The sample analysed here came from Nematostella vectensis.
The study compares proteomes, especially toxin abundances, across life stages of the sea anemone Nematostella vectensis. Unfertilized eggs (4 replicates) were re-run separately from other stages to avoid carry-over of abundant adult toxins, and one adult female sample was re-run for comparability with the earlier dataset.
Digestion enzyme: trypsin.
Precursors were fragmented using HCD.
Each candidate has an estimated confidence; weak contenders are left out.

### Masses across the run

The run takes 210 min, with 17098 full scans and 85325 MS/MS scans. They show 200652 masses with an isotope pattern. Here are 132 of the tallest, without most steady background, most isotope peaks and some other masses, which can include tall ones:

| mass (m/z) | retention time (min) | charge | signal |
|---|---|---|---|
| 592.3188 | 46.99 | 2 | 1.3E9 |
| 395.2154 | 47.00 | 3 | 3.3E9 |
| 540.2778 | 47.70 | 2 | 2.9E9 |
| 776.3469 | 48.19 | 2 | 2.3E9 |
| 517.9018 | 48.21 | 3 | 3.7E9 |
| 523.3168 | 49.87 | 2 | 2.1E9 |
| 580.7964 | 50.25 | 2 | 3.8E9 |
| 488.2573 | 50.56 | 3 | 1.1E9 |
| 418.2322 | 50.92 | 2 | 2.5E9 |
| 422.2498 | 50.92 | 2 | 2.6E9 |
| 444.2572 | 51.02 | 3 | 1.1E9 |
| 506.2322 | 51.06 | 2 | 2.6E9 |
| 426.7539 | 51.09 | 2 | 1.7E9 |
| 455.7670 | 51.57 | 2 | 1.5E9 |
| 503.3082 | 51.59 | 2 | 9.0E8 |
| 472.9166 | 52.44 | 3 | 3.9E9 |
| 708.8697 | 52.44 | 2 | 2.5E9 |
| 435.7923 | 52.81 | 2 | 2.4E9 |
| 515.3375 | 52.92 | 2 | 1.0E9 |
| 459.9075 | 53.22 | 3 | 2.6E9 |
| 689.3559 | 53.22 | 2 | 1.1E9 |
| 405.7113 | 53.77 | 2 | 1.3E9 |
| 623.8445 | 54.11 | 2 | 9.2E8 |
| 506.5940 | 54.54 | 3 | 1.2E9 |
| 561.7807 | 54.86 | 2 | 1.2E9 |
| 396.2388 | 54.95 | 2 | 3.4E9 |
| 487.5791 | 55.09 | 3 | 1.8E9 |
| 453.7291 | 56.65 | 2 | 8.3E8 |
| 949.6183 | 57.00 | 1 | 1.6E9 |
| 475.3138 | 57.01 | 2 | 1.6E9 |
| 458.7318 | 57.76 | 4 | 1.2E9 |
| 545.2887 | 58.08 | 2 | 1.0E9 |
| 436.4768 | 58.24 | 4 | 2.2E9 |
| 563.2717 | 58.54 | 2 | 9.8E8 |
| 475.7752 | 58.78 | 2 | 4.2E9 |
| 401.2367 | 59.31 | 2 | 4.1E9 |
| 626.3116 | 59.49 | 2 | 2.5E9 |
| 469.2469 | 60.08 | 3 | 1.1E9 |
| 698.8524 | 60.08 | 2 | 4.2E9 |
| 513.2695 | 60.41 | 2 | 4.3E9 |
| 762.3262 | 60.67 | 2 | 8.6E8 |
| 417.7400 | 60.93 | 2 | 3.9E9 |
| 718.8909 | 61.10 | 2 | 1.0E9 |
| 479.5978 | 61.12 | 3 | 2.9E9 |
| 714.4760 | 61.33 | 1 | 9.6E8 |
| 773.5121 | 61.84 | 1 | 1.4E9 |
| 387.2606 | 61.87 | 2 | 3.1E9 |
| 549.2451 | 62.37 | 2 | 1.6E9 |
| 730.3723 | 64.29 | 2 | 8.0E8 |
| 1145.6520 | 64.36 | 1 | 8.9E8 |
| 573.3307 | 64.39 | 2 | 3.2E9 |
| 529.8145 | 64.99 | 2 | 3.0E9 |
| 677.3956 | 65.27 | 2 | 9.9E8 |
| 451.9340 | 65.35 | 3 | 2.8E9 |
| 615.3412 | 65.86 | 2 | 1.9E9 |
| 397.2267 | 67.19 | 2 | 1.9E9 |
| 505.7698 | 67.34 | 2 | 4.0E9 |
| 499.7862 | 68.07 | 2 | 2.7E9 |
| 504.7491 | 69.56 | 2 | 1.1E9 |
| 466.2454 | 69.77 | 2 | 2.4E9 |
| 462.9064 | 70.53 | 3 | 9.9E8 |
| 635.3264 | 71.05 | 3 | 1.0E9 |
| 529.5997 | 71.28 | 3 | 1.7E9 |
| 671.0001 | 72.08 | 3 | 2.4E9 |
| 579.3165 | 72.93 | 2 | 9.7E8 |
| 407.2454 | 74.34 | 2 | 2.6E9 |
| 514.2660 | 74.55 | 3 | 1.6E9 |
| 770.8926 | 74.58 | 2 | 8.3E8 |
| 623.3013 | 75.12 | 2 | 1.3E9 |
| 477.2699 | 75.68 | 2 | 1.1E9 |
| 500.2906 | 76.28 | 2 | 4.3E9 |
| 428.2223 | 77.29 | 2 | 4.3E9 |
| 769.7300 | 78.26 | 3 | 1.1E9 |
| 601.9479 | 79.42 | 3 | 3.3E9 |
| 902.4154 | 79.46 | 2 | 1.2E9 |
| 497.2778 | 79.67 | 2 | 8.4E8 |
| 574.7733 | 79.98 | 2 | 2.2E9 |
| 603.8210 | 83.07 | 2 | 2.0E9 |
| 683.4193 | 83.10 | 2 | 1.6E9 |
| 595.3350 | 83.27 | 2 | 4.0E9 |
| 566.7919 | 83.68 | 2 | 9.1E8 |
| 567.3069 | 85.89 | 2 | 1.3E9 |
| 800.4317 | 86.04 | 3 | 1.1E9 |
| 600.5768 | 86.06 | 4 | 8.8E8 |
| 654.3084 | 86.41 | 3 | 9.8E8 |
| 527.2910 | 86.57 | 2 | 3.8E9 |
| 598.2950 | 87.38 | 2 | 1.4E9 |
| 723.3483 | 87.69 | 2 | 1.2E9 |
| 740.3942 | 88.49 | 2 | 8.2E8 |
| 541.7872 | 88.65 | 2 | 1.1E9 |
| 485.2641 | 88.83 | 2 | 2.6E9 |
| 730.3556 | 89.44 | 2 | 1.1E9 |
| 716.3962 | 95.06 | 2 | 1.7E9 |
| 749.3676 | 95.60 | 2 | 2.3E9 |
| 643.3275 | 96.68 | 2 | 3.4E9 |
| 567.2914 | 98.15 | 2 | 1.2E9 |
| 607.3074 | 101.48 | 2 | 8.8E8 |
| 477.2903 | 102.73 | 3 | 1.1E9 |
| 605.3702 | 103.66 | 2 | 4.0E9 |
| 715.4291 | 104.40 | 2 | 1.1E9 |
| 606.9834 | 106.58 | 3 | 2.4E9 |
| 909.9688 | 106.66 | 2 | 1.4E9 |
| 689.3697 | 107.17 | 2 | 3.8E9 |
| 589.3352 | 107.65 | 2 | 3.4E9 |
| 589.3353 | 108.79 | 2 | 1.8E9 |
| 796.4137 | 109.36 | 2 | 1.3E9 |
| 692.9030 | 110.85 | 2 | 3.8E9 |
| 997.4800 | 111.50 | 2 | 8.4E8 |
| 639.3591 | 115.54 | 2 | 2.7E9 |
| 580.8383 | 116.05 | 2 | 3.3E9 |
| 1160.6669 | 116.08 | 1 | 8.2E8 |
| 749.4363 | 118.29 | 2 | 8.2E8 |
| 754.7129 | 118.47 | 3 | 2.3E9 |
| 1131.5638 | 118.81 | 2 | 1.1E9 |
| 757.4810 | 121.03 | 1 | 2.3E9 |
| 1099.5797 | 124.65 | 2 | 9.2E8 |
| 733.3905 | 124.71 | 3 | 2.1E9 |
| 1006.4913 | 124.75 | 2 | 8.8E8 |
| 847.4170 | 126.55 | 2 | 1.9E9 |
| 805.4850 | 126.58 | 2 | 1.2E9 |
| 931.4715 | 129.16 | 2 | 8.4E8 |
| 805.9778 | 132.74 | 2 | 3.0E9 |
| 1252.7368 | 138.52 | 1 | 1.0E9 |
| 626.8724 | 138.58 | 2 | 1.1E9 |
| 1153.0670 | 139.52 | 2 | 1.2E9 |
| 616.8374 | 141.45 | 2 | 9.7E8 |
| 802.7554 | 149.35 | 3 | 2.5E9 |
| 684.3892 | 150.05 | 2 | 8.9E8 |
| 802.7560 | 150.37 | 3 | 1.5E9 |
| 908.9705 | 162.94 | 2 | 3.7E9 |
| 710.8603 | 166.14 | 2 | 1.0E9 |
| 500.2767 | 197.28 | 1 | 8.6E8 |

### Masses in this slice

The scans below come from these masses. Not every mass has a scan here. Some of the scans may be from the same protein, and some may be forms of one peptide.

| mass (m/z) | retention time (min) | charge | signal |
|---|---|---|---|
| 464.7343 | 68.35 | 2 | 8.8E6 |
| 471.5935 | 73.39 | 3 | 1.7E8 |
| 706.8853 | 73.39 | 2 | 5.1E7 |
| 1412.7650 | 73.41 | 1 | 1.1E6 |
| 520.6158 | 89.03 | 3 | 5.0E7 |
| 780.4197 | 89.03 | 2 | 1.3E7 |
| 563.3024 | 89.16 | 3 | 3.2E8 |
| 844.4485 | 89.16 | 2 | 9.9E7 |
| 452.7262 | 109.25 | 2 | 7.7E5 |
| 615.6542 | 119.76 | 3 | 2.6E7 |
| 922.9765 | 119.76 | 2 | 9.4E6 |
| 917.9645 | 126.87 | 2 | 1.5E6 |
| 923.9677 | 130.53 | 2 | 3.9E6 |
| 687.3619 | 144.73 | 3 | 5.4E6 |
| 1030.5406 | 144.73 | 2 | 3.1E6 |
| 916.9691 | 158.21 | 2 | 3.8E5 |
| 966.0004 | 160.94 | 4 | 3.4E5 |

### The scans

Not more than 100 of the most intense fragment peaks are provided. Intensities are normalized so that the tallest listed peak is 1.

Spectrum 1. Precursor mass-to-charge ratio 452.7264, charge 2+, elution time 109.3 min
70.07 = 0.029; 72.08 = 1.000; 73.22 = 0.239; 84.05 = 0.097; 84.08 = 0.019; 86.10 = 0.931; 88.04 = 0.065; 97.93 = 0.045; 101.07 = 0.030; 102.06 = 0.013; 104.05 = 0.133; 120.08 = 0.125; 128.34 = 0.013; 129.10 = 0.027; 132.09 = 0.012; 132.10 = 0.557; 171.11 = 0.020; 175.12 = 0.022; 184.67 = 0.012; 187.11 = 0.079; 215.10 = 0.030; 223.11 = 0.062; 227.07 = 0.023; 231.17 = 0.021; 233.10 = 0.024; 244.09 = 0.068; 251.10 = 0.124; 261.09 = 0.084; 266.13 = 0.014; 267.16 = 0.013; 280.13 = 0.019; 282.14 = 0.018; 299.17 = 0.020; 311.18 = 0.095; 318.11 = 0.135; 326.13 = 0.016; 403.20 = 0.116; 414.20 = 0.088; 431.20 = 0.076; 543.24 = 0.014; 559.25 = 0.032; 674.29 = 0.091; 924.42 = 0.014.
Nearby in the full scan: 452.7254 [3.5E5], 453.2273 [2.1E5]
Call: MEGLQDVI (confident)
Source protein: Vitellogenin (NEMVEDRAFT_v1g205229, A7S177)
Peak labels:
72.08: Imm-V
84.05: Imm-E-H2O
86.10: Imm-L/I
88.04: Imm-D
101.07: Imm-Q
102.06: Imm-E
104.05: Imm-M
132.10: y_1
171.11: internal GL
187.11: internal DV-CO
215.10: internal DV
231.17: y_2
233.10: a_2
244.09: internal QD
261.09: b_2
299.17: internal GLQ
318.11: b_3
403.20: a_4
414.20: internal GLQD
431.20: b_4
559.25: b_5
674.29: b_6

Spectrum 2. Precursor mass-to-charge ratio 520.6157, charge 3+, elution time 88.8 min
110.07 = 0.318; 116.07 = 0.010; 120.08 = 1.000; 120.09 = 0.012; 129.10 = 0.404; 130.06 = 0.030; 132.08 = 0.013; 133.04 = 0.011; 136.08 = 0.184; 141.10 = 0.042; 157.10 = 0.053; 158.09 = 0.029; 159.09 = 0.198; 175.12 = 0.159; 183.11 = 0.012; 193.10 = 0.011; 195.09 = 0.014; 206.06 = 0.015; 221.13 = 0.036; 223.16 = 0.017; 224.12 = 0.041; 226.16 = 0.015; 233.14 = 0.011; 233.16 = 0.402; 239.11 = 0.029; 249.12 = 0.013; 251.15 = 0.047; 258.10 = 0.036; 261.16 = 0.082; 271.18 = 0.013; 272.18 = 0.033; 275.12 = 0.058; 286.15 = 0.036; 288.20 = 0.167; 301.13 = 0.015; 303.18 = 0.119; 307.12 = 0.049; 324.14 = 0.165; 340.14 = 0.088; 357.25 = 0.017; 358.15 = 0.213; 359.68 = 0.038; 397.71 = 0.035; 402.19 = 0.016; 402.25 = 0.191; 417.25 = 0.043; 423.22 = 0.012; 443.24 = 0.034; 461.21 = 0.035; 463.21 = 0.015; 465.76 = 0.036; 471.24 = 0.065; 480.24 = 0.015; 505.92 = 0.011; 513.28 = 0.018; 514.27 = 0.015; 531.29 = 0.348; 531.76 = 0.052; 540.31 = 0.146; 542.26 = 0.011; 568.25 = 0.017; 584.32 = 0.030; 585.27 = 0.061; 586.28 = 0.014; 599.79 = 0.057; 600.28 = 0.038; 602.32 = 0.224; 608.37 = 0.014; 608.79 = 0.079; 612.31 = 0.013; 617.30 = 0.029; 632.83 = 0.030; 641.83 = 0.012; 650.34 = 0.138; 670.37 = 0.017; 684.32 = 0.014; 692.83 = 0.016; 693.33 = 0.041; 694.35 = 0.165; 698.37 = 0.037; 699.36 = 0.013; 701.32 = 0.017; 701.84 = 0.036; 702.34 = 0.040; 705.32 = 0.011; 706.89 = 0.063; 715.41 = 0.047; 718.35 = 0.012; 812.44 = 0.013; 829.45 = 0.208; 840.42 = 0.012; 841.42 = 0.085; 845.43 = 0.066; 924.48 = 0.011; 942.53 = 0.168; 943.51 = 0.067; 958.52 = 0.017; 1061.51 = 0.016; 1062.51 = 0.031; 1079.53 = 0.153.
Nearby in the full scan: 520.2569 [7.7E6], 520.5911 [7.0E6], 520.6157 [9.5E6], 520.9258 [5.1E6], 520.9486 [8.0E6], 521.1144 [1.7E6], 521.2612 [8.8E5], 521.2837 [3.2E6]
Call: FLGYHLNIAEVGAR (confident)
Source protein: Vitellogenin (NEMVEDRAFT_v1g205229, A7S177)
Peak labels:
110.07: Imm-H
120.08: Imm-F
129.10: internal VG-CO
136.08: Imm-Y
157.10: internal VG
158.09: y_1-NH3
175.12: y_1
223.16: internal HL-CO
233.16: a_2
251.15: internal HL
261.16: b_2
286.15: y_3-NH3
301.13: internal YH
303.18: y_3
358.15: internal GYH
402.25: y_4
423.22: b_7++
471.24: internal LGYH
513.28: y_5-H2O
514.27: y_5-NH3
531.29: y_5
540.31: y_10++
584.32: y_6-H2O
602.32: y_6
641.83: y_12-NH3++
650.34: y_12++
706.89: y_13++
715.41: y_7
829.45: y_8
845.43: b_7
942.53: y_9
958.52: b_8

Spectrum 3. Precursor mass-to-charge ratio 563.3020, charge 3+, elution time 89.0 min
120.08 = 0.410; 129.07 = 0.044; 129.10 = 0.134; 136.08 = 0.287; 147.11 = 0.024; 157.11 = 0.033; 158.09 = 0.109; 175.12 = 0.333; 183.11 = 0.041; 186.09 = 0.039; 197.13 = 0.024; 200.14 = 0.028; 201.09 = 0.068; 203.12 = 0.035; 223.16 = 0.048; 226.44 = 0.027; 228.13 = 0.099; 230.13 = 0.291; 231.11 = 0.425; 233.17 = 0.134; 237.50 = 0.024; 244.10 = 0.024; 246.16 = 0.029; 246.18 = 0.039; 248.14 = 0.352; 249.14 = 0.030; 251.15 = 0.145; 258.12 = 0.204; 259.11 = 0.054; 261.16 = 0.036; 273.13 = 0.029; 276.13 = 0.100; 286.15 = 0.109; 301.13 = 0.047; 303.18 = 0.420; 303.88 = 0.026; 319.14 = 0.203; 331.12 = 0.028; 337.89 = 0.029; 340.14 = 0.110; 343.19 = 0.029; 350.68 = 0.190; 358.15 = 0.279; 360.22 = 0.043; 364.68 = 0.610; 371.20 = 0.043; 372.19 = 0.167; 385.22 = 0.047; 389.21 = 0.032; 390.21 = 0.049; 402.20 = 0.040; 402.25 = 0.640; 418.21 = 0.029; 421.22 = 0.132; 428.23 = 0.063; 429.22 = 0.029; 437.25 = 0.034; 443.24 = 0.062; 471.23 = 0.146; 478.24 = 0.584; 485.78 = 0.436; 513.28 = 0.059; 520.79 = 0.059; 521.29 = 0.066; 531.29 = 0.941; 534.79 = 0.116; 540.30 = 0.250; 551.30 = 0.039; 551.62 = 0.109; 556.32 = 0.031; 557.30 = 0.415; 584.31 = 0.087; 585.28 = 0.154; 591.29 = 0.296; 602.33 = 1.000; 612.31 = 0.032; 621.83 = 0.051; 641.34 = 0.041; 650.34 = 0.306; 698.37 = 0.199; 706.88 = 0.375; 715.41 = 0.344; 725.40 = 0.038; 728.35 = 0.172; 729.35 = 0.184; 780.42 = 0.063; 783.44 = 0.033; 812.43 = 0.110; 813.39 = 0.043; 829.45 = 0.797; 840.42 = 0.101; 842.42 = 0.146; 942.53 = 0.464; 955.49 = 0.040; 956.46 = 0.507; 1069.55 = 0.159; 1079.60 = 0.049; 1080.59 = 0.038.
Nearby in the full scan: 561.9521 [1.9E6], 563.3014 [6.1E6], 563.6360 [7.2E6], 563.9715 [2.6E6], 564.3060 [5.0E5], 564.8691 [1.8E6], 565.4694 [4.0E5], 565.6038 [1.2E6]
Relative to scan 2, the neutral mass is about 128.06 Da heavier. The peaks in common include that scan's y_5, y_6, y_7, y_8, y_9, y_10++, y_12++ and y_13++.
Call: QFLGYHLNIAEVGAR (confident)
Source protein: Vitellogenin (NEMVEDRAFT_v1g205229, A7S177)
Peak labels:
120.08: Imm-F
129.07: internal GA
136.08: Imm-Y
157.11: y_1-H2O
158.09: y_1-NH3
175.12: y_1
200.14: internal LN-CO
201.09: internal AE
223.16: internal HL-CO
228.13: internal LN
233.17: internal FL-CO
246.16: y_2
248.14: a_2
251.15: internal HL
258.12: b_2-H2O
259.11: b_2-NH3
261.16: internal FL
273.13: internal YH-CO
276.13: b_2
286.15: y_3-NH3
301.13: internal YH
303.18: y_3
358.15: internal GYH
364.68: b_6-H2O++
371.20: b_3-H2O
372.19: b_3-NH3
385.22: y_4-NH3
402.25: y_4
421.22: b_7-H2O++
428.23: b_4-H2O
429.22: b_4-NH3
471.23: internal LGYH
478.24: b_8-H2O++
513.28: y_5-H2O
531.29: y_5
534.79: b_9-H2O++
540.30: y_10++
557.30: parent-H2O+++
584.31: y_6-H2O
591.29: b_5-H2O
602.33: y_6
621.83: y_11++
641.34: y_12-H2O++
650.34: y_12++
698.37: y_13-NH3++
706.88: y_13++
715.41: y_7
728.35: b_6-H2O
780.42: y_14++
812.43: y_8-NH3
829.45: y_8
842.42: b_7-NH3
942.53: y_9
955.49: b_8-H2O
956.46: b_8-NH3
1069.55: b_9-NH3
1079.60: y_10

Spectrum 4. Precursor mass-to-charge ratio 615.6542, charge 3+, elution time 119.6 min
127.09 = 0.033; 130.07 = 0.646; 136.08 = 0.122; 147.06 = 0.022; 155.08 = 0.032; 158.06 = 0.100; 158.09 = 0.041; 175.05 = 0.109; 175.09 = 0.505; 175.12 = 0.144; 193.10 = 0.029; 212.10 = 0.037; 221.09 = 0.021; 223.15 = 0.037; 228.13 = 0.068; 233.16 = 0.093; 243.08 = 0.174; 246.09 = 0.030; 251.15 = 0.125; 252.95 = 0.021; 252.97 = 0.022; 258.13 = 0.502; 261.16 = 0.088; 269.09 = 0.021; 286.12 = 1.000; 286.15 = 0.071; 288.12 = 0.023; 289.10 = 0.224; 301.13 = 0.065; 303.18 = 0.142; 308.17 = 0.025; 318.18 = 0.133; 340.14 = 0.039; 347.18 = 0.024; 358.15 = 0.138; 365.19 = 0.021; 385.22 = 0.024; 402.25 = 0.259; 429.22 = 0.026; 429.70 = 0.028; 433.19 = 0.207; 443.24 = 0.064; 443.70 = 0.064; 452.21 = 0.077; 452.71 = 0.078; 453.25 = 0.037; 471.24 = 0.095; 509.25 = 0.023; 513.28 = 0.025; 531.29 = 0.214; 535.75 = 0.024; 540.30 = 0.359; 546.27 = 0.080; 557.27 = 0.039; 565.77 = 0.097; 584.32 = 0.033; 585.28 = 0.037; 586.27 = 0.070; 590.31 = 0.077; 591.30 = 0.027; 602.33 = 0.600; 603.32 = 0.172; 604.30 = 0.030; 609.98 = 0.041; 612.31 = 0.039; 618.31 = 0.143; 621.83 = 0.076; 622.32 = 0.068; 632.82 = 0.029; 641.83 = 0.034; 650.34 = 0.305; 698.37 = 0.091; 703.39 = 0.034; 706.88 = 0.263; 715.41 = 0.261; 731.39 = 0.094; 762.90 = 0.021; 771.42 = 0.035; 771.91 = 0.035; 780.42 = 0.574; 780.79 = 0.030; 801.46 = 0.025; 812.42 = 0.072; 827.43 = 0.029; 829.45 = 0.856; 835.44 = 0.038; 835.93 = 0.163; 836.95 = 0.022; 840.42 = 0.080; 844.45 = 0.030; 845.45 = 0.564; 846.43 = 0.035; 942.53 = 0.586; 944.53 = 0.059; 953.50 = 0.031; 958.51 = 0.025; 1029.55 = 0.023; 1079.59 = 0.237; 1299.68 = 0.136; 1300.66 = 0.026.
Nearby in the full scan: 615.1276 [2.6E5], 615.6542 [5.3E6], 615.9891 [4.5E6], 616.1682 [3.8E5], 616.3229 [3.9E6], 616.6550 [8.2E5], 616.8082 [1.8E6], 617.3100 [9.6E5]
Against scan 3, the neutral mass is about 157.06 Da heavier. Shared peaks include scan 3's y_8, y_9, y_10, y_10++, y_11++, y_12++, y_13++ and y_14++. Moved by the same mass: that scan's b_2 to 433.19 (b_3 here).
Call: [+26.0157]-MQFLGYHLNIAEVGAR (fairly confident)
Source protein: Vitellogenin (NEMVEDRAFT_v1g205229, A7S177)
Peak labels:
130.07: a_1
136.08: Imm-Y
158.06: b_1
158.09: y_1-NH3
175.12: y_1
193.10: internal GY-CO
221.09: internal GY
223.15: internal HL-CO
228.13: internal LN
233.16: internal FL-CO
251.15: internal HL
258.13: a_2
261.16: internal FL
269.09: b_2-NH3
286.12: b_2
286.15: y_3-NH3
301.13: internal YH
303.18: y_3
318.18: internal FLG
358.15: internal GYH
365.19: internal HLN
385.22: y_4-NH3
402.25: y_4
433.19: b_3
443.70: b_7-NH3++
452.21: b_7++
452.71: b_7++ isotope
471.24: internal LGYH
513.28: y_5-H2O
531.29: y_5
540.30: y_10++
546.27: b_4
557.27: b_9-NH3++
565.77: b_9++
584.32: y_6-H2O
585.28: b_5-H2O
586.27: b_5-NH3
602.33: y_6
609.98: parent-NH3+++
621.83: y_11++
641.83: y_12-NH3++
650.34: y_12++
698.37: y_13-NH3++
706.88: y_13++
715.41: y_7
771.42: y_14-H2O++
780.42: y_14++
812.42: y_8-NH3
829.45: y_8
835.44: y_15-H2O++
844.45: y_15++
942.53: y_9
1079.59: y_10
1299.68: y_12

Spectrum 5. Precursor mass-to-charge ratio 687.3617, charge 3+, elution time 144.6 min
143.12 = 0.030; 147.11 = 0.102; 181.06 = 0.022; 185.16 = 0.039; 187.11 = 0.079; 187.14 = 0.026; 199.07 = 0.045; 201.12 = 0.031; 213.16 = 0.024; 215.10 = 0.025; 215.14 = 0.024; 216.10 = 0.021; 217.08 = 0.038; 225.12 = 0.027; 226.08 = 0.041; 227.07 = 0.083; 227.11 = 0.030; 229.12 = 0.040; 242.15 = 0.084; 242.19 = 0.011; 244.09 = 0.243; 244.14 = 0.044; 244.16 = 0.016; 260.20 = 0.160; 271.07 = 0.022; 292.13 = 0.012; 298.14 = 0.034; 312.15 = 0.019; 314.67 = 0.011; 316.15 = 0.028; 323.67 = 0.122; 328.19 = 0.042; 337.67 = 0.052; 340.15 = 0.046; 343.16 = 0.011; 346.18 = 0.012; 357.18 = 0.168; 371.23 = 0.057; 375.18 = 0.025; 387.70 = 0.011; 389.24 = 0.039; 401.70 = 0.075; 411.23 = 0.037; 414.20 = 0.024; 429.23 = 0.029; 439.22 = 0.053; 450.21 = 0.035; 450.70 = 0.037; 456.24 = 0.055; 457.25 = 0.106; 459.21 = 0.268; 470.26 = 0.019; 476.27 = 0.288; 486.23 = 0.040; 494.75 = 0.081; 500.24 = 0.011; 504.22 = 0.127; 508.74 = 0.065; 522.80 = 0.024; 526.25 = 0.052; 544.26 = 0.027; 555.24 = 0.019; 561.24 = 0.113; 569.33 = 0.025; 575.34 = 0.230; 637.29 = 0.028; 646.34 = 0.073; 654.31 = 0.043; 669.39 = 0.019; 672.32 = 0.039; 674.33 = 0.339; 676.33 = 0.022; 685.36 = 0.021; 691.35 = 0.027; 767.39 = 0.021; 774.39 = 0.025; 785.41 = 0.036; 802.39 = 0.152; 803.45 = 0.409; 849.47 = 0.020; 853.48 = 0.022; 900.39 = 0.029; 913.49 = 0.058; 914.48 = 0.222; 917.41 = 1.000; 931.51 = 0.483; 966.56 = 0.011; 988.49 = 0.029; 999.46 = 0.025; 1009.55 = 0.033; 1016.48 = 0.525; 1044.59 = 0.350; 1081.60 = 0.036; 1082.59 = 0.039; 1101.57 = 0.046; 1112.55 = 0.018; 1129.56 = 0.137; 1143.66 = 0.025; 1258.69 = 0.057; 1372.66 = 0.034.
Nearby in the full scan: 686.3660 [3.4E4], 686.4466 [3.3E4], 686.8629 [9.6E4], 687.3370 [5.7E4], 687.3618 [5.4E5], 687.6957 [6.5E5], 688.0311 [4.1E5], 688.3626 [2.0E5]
Call: ARM[+15.9949]EGLQDVIQDIVSEIK (confident)
Source protein: Vitellogenin (NEMVEDRAFT_v1g205229, A7S177)
Peak labels:
147.11: y_1
185.16: internal VI-CO
187.11: internal VS
199.07: internal SE-H2O
201.12: internal DI-CO
213.16: internal VI
215.10: internal DV
216.10: internal QD-CO
217.08: internal SE
229.12: internal DI
242.15: internal LQ
242.19: y_2-H2O
244.09: internal QD
260.20: y_2
298.14: internal VSE-H2O
316.15: internal VSE
328.19: internal DVI
337.67: b_6++
343.16: internal QDV
357.18: internal LQD
371.23: y_3-H2O
375.18: b_3
389.24: y_3
401.70: b_7++
414.20: internal GLQD
429.23: internal IVSE
450.21: b_8-H2O++
450.70: b_8-NH3++
456.24: internal LQDV
457.25: y_8-H2O++
459.21: b_8++
470.26: internal IQDI
476.27: y_4
504.22: b_4
508.74: b_9++
522.80: y_9++
561.24: b_5
575.34: y_5
646.34: a_6
674.33: b_6
685.36: y_12-NH3++
774.39: a_7
802.39: b_7
803.45: y_7
900.39: b_8-NH3
913.49: y_8-H2O
914.48: y_8-NH3
917.41: b_8
931.51: y_8
988.49: a_9
999.46: b_9-NH3
1016.48: b_9
1044.59: y_9
1101.57: a_10
1129.56: b_10
1143.66: y_10
1258.69: y_11
1372.66: b_12

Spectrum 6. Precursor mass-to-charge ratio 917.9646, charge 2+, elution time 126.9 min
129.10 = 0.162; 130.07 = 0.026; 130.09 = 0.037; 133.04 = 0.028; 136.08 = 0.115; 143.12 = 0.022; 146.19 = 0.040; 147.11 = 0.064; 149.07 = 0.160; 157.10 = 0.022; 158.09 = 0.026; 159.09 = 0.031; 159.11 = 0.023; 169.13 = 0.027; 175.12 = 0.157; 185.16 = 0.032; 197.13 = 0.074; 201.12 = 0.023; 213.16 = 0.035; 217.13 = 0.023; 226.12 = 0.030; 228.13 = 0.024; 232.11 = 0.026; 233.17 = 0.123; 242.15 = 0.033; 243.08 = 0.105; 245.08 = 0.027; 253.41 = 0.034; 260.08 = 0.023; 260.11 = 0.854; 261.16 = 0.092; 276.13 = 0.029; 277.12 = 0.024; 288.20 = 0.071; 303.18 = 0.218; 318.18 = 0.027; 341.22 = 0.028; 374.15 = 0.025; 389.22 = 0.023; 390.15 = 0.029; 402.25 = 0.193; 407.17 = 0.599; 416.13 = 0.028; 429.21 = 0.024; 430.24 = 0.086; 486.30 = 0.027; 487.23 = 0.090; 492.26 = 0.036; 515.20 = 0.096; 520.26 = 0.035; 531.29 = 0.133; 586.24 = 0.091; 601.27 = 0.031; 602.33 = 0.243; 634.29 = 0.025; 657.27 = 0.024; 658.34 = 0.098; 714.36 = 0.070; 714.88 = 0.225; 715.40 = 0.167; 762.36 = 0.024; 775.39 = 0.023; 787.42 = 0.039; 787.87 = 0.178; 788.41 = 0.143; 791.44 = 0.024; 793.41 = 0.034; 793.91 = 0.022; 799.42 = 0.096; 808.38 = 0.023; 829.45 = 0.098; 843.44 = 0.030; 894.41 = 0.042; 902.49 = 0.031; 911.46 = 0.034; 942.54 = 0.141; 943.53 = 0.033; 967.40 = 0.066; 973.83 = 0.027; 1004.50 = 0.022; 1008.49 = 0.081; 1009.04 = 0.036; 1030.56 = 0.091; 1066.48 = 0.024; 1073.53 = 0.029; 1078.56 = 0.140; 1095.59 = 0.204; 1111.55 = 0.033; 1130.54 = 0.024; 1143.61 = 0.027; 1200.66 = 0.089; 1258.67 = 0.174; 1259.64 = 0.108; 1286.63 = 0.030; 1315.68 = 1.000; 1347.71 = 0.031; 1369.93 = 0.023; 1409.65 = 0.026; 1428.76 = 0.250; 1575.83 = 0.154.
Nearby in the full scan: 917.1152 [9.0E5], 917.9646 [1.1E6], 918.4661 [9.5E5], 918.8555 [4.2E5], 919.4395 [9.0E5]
Against scan 4, this peptide measures about 10.03 Da lighter. Recurring here: that scan's y_1, y_3, y_4, y_5, y_6, y_8 and y_9.
Call: MQFLGYH[+15.9949]LNIAEVGAR (fairly confident)
Source protein: Vitellogenin (NEMVEDRAFT_v1g205229, A7S177)
Peak labels:
129.10: internal VG-CO
136.08: Imm-Y
157.10: internal VG
158.09: y_1-NH3
175.12: y_1
228.13: internal LN
232.11: a_2
233.17: internal FL-CO
243.08: b_2-NH3
260.11: b_2
261.16: internal FL
276.13: internal QF
303.18: y_3
318.18: internal FLG
341.22: internal LNI
374.15: internal GYH[+15.9949]
389.22: internal QFL
390.15: b_3-NH3
402.25: y_4
407.17: b_3
487.23: internal LGYH[+15.9949]
520.26: b_4
531.29: y_5
602.33: y_6
658.34: y_12++
714.88: y_13++
829.45: y_8
843.44: y_15-H2O++
942.54: y_9
1078.56: y_10-NH3
1095.59: y_10
1258.67: y_11
1286.63: b_11-H2O
1315.68: y_12
1428.76: y_13
1575.83: y_14

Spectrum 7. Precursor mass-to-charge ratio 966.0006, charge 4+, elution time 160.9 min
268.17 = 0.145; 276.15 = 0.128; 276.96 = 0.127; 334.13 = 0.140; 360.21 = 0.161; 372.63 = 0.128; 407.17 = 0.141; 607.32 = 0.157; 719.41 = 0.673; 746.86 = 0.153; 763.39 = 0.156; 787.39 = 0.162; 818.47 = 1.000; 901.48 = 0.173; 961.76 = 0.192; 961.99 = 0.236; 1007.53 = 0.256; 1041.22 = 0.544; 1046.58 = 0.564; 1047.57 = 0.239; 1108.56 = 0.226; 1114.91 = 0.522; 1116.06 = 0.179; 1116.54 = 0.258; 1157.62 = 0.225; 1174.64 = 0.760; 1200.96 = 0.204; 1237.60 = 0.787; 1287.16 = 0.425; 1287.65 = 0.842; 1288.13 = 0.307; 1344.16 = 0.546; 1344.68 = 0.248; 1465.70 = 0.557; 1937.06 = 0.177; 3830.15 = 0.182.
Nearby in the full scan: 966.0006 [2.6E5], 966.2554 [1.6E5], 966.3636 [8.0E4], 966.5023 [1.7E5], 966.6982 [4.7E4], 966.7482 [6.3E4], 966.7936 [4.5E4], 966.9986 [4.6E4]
Call: MQFLGYHLNIAEVGARMEGLQ[+0.9840]DVIQDIVSEIKSR (doubtful); MQFLGYHLNIAEVGARMEGLQDVIQDIVSEIKSR picked at isotope +1 (doubtful)
Source protein: Vitellogenin (NEMVEDRAFT_v1g205229, A7S177), if the peptide is right
Peak labels for the first candidate:
360.21: y_6++
407.17: b_3
719.41: y_6
763.39: y_20+++
787.39: b_14++
818.47: y_7
961.76: parent-NH3++++
1041.22: y_28+++
1046.58: y_9
1116.06: b_20++
1157.62: y_10-NH3
1174.64: y_10
1287.16: y_23++
1287.65: b_23++
1344.16: b_24++
1465.70: b_26++

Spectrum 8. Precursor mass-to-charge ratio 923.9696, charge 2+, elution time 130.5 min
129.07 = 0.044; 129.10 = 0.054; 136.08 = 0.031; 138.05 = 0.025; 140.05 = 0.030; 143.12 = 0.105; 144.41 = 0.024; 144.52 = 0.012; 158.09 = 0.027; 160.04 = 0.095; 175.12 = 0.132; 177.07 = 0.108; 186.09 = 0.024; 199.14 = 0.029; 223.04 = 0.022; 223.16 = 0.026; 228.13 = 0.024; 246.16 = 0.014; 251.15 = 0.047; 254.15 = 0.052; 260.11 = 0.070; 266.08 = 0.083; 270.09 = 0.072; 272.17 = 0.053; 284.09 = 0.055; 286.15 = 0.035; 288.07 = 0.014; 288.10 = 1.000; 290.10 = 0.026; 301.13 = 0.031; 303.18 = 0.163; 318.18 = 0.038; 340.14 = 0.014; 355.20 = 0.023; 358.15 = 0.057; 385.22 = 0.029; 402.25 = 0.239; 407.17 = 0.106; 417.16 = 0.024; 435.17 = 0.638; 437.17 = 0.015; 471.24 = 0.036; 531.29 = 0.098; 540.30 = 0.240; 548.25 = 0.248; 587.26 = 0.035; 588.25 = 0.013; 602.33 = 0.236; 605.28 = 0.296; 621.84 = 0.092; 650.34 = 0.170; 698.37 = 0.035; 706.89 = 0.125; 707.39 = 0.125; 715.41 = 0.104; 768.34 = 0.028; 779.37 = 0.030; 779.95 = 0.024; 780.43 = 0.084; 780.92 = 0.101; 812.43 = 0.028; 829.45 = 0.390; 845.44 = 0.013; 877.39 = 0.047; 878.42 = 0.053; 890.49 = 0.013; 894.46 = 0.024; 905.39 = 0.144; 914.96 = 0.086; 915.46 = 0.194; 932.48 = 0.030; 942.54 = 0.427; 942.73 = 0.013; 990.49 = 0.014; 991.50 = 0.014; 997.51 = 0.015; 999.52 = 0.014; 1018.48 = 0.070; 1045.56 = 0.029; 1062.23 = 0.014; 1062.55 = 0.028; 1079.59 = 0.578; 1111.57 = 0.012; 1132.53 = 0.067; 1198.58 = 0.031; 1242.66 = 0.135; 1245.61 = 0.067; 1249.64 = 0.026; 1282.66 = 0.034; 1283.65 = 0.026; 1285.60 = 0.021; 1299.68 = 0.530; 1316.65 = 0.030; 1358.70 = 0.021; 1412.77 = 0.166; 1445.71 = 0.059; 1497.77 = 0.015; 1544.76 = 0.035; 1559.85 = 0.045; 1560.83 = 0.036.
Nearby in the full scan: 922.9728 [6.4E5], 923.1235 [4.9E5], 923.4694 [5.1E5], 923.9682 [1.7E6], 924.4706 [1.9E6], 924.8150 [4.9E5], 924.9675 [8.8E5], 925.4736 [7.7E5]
Compared with scan 4, the neutral mass is about 1.98 Da heavier. The peaks in common include scan 4's y_8, y_9, y_10, y_10++, y_11++, y_12, y_12++ and y_13++. Moved by the same mass: scan 4's b_1 to 160.04, b_2 to 288.10, b_3 to 435.17, b_4 to 548.25.
Call: [+27.9949]-MQFLGYHLNIAEVGAR (fairly confident)
Source protein: Vitellogenin (NEMVEDRAFT_v1g205229, A7S177)
Peak labels:
129.07: internal GA
136.08: Imm-Y
158.09: y_1-NH3
160.04: b_1
175.12: y_1
223.16: internal HL-CO
228.13: internal LN
246.16: y_2
251.15: internal HL
260.11: a_2
270.09: b_2-H2O
286.15: y_3-NH3
288.10: b_2
301.13: internal YH
303.18: y_3
318.18: internal FLG
358.15: internal GYH
385.22: y_4-NH3
402.25: y_4
407.17: a_3
417.16: b_3-H2O
435.17: b_3
471.24: internal LGYH
531.29: y_5
540.30: y_10++
548.25: b_4
587.26: b_5-H2O
588.25: b_5-NH3
602.33: y_6
605.28: b_5
621.84: y_11++
650.34: y_12++
698.37: y_13-NH3++
706.89: y_13++
707.39: y_13++ isotope
715.41: y_7
768.34: b_6
812.43: y_8-NH3
829.45: y_8
905.39: b_7
914.96: parent-H2O++
915.46: parent-NH3++
942.54: y_9
990.49: a_8
991.50: a_8 isotope
1018.48: b_8
1079.59: y_10
1132.53: b_9
1242.66: y_11
1245.61: b_10
1282.66: y_12-NH3
1299.68: y_12
1316.65: b_11
1412.77: y_13
1544.76: b_13

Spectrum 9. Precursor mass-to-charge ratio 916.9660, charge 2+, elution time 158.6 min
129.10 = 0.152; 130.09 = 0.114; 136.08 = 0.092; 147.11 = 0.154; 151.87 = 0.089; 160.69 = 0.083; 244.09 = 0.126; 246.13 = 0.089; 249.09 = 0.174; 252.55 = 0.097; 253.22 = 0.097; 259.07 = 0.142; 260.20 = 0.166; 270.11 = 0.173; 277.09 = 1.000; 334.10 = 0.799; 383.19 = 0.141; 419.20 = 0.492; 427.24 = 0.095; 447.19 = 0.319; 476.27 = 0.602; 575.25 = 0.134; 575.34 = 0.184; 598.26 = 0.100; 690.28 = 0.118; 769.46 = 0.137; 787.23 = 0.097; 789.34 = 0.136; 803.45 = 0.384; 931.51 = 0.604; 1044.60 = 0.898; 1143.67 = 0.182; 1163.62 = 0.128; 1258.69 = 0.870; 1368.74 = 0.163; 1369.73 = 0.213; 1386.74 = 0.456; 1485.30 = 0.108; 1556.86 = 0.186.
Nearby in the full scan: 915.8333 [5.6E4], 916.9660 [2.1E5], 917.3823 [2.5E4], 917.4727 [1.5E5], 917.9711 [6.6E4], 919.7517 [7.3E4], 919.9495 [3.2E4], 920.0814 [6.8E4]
Relative to scan 5, this peptide measures about 227.15 Da lighter. Recurring here: that scan's y_2, y_4, y_5, y_7, y_8, y_9, y_10 and y_11. Shifted by that mass: that scan's b_5 to 334.10 (b_3 here), b_6 to 447.19 (b_4 here), b_7 to 575.25 (b_5 here), b_8 to 690.28 (b_6 here), b_9 to 789.34 (b_7 here).
Call: M[+15.9949]EGLQDVIQDIVSEIK (confident)
Source protein: Vitellogenin (NEMVEDRAFT_v1g205229, A7S177)
Peak labels:
129.10: y_1-H2O
130.09: y_1-NH3
147.11: y_1
244.09: internal QD
249.09: a_2
259.07: b_2-H2O
260.20: y_2
270.11: b_3-CH4SO
277.09: b_2
334.10: b_3
419.20: a_4
447.19: b_4
476.27: y_4
575.25: b_5
575.34: y_5
690.28: b_6
789.34: b_7
803.45: y_7
931.51: y_8
1044.60: y_9
1143.67: y_10
1258.69: y_11
1368.74: y_12-H2O
1369.73: y_12-NH3
1386.74: y_12
1556.86: y_14

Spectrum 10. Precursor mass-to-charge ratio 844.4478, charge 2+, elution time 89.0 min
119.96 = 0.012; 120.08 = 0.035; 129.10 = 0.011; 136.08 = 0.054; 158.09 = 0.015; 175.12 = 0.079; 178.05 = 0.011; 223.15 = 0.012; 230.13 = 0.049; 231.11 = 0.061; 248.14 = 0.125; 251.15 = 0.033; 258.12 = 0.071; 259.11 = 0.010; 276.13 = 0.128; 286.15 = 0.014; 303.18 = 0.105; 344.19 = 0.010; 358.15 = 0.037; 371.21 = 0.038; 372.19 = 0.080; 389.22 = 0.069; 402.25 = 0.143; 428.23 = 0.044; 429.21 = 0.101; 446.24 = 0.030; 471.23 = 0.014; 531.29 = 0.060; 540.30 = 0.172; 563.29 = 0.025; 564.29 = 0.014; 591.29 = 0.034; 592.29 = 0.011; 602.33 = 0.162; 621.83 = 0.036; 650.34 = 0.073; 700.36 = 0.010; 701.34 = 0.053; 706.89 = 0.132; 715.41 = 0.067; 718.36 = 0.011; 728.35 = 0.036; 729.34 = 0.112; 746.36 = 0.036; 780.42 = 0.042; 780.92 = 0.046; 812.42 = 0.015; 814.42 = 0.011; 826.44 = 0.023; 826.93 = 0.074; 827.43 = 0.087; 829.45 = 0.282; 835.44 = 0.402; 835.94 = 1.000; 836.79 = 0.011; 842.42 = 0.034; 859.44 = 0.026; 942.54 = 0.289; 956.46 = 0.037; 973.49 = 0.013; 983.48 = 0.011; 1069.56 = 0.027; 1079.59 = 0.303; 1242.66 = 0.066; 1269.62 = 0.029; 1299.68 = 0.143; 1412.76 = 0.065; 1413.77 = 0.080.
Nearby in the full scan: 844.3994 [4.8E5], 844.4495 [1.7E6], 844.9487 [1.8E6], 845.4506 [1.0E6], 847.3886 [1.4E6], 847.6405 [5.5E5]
The same neutral mass as scan 3, in a different charge state and at about the same time. The peaks in common include that scan's y_8, y_9, y_10, y_10++, y_11++, y_12++, y_13++ and y_14++.
Call: QFLGYHLNIAEVGAR (confident)
Source protein: Vitellogenin (NEMVEDRAFT_v1g205229, A7S177)
Peak labels:
120.08: Imm-F
136.08: Imm-Y
158.09: y_1-NH3
175.12: y_1
223.15: internal HL-CO
248.14: a_2
251.15: internal HL
258.12: b_2-H2O
259.11: b_2-NH3
276.13: b_2
286.15: y_3-NH3
303.18: y_3
358.15: internal GYH
371.21: b_3-H2O
372.19: b_3-NH3
389.22: b_3
402.25: y_4
428.23: b_4-H2O
429.21: b_4-NH3
446.24: b_4
471.23: internal LGYH
531.29: y_5
540.30: y_10++
591.29: b_5-H2O
602.33: y_6
621.83: y_11++
650.34: y_12++
706.89: y_13++
715.41: y_7
728.35: b_6-H2O
729.34: b_6-NH3
746.36: b_6
780.42: y_14++
780.92: y_14++ isotope
812.42: y_8-NH3
829.45: y_8
835.44: parent-H2O++
835.94: parent-NH3++
842.42: b_7-NH3
859.44: b_7
942.54: y_9
956.46: b_8-NH3
973.49: b_8
1069.56: b_9-NH3
1079.59: y_10
1242.66: y_11
1269.62: b_11-NH3
1299.68: y_12
1412.76: y_13
1413.77: y_13 isotope

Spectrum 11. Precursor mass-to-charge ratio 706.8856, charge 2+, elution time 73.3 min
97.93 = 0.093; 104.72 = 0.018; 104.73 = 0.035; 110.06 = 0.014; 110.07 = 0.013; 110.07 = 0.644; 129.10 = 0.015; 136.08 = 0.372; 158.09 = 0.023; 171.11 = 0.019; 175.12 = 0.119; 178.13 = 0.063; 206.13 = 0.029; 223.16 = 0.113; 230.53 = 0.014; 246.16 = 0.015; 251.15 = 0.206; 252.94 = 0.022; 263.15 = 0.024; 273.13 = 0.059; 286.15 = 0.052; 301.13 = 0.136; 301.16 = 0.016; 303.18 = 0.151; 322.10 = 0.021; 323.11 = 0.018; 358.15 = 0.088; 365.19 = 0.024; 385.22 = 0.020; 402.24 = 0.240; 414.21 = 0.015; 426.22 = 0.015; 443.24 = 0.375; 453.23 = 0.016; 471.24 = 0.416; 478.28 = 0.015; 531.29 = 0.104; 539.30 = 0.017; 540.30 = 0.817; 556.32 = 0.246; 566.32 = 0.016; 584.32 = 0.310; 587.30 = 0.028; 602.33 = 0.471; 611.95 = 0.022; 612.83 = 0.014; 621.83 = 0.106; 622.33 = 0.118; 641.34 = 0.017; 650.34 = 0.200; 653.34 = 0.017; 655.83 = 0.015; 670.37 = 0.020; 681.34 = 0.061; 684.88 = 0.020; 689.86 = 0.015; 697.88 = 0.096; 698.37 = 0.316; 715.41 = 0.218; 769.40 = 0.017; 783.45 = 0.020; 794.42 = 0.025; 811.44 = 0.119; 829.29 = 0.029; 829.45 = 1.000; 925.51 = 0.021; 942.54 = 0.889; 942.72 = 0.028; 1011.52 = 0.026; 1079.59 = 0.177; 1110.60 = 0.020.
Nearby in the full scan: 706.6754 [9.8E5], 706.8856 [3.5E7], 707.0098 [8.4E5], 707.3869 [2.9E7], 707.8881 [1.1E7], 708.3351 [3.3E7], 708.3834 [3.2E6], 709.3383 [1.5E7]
Compared with scan 2, the neutral mass is about 147.07 Da lighter. The peaks in common include that scan's y_4, y_5, y_6, y_7, y_8, y_9, y_10++ and y_12++. Shifted by that mass: scan 2's b_7 to 698.37 (b_6 here), b_8 to 811.44 (b_7 here).
Call: LGYHLNIAEVGAR (confident)
Source protein: Vitellogenin (NEMVEDRAFT_v1g205229, A7S177)
Peak labels:
110.07: Imm-H
136.08: Imm-Y
158.09: y_1-NH3
171.11: b_2
175.12: y_1
223.16: internal HL-CO
246.16: y_2
251.15: internal HL
273.13: internal YH-CO
286.15: y_3-NH3
301.13: internal YH
303.18: y_3
358.15: internal GYH
365.19: internal HLN
385.22: y_4-NH3
402.24: y_4
443.24: a_4
453.23: b_4-H2O
471.24: b_4
478.28: internal HLNI
531.29: y_5
540.30: y_10++
556.32: a_5
584.32: b_5
602.33: y_6
612.83: y_11-H2O++
621.83: y_11++
622.33: y_11++ isotope
641.34: y_12-H2O++
650.34: y_12++
670.37: a_6
681.34: b_6-NH3
697.88: parent-H2O++
698.37: b_6
715.41: y_7
783.45: a_7
794.42: b_7-NH3
811.44: b_7
829.45: y_8
925.51: y_9-NH3
942.54: y_9
1011.52: b_9
1079.59: y_10
1110.60: b_10

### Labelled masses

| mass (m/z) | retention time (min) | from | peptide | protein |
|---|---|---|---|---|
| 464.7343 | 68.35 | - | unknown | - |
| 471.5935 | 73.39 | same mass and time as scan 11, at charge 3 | LGYHLNIAEVGAR | Vitellogenin (A7S177) |
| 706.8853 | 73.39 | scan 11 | LGYHLNIAEVGAR | Vitellogenin (A7S177) |
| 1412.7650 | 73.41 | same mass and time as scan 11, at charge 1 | LGYHLNIAEVGAR | Vitellogenin (A7S177) |
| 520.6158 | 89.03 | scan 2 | FLGYHLNIAEVGAR | Vitellogenin (A7S177) |
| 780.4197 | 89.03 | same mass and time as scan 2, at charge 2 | FLGYHLNIAEVGAR | Vitellogenin (A7S177) |
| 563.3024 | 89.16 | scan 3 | QFLGYHLNIAEVGAR | Vitellogenin (A7S177) |
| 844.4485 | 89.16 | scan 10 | QFLGYHLNIAEVGAR | Vitellogenin (A7S177) |
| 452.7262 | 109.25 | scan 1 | MEGLQDVI | Vitellogenin (A7S177) |
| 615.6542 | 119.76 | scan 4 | [+26.0157]-MQFLGYHLNIAEVGAR | Vitellogenin (A7S177) |
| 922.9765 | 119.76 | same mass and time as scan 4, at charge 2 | [+26.0157]-MQFLGYHLNIAEVGAR | Vitellogenin (A7S177) |
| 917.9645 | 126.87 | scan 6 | MQFLGYH[+15.9949]LNIAEVGAR | Vitellogenin (A7S177) |
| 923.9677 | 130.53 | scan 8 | [+27.9949]-MQFLGYHLNIAEVGAR | Vitellogenin (A7S177) |
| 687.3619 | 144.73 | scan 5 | ARM[+15.9949]EGLQDVIQDIVSEIK | Vitellogenin (A7S177) |
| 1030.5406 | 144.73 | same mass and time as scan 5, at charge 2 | ARM[+15.9949]EGLQDVIQDIVSEIK | Vitellogenin (A7S177) |
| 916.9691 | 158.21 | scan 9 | M[+15.9949]EGLQDVIQDIVSEIK | Vitellogenin (A7S177) |
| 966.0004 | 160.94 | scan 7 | MQFLGYHLNIAEVGARMEGLQ[+0.9840]DVIQDIVSEIKSR (only a guess) | Vitellogenin (A7S177), if the peptide is right |

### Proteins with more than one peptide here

- Scans 1, 2, 3, 4, 5, 6, 8, 9, 10 and 11: 7 peptides of Vitellogenin (NEMVEDRAFT_v1g205229, A7S177). These scans cover residues 752-783 of its 1488 residues. Scan 7 may belong here too.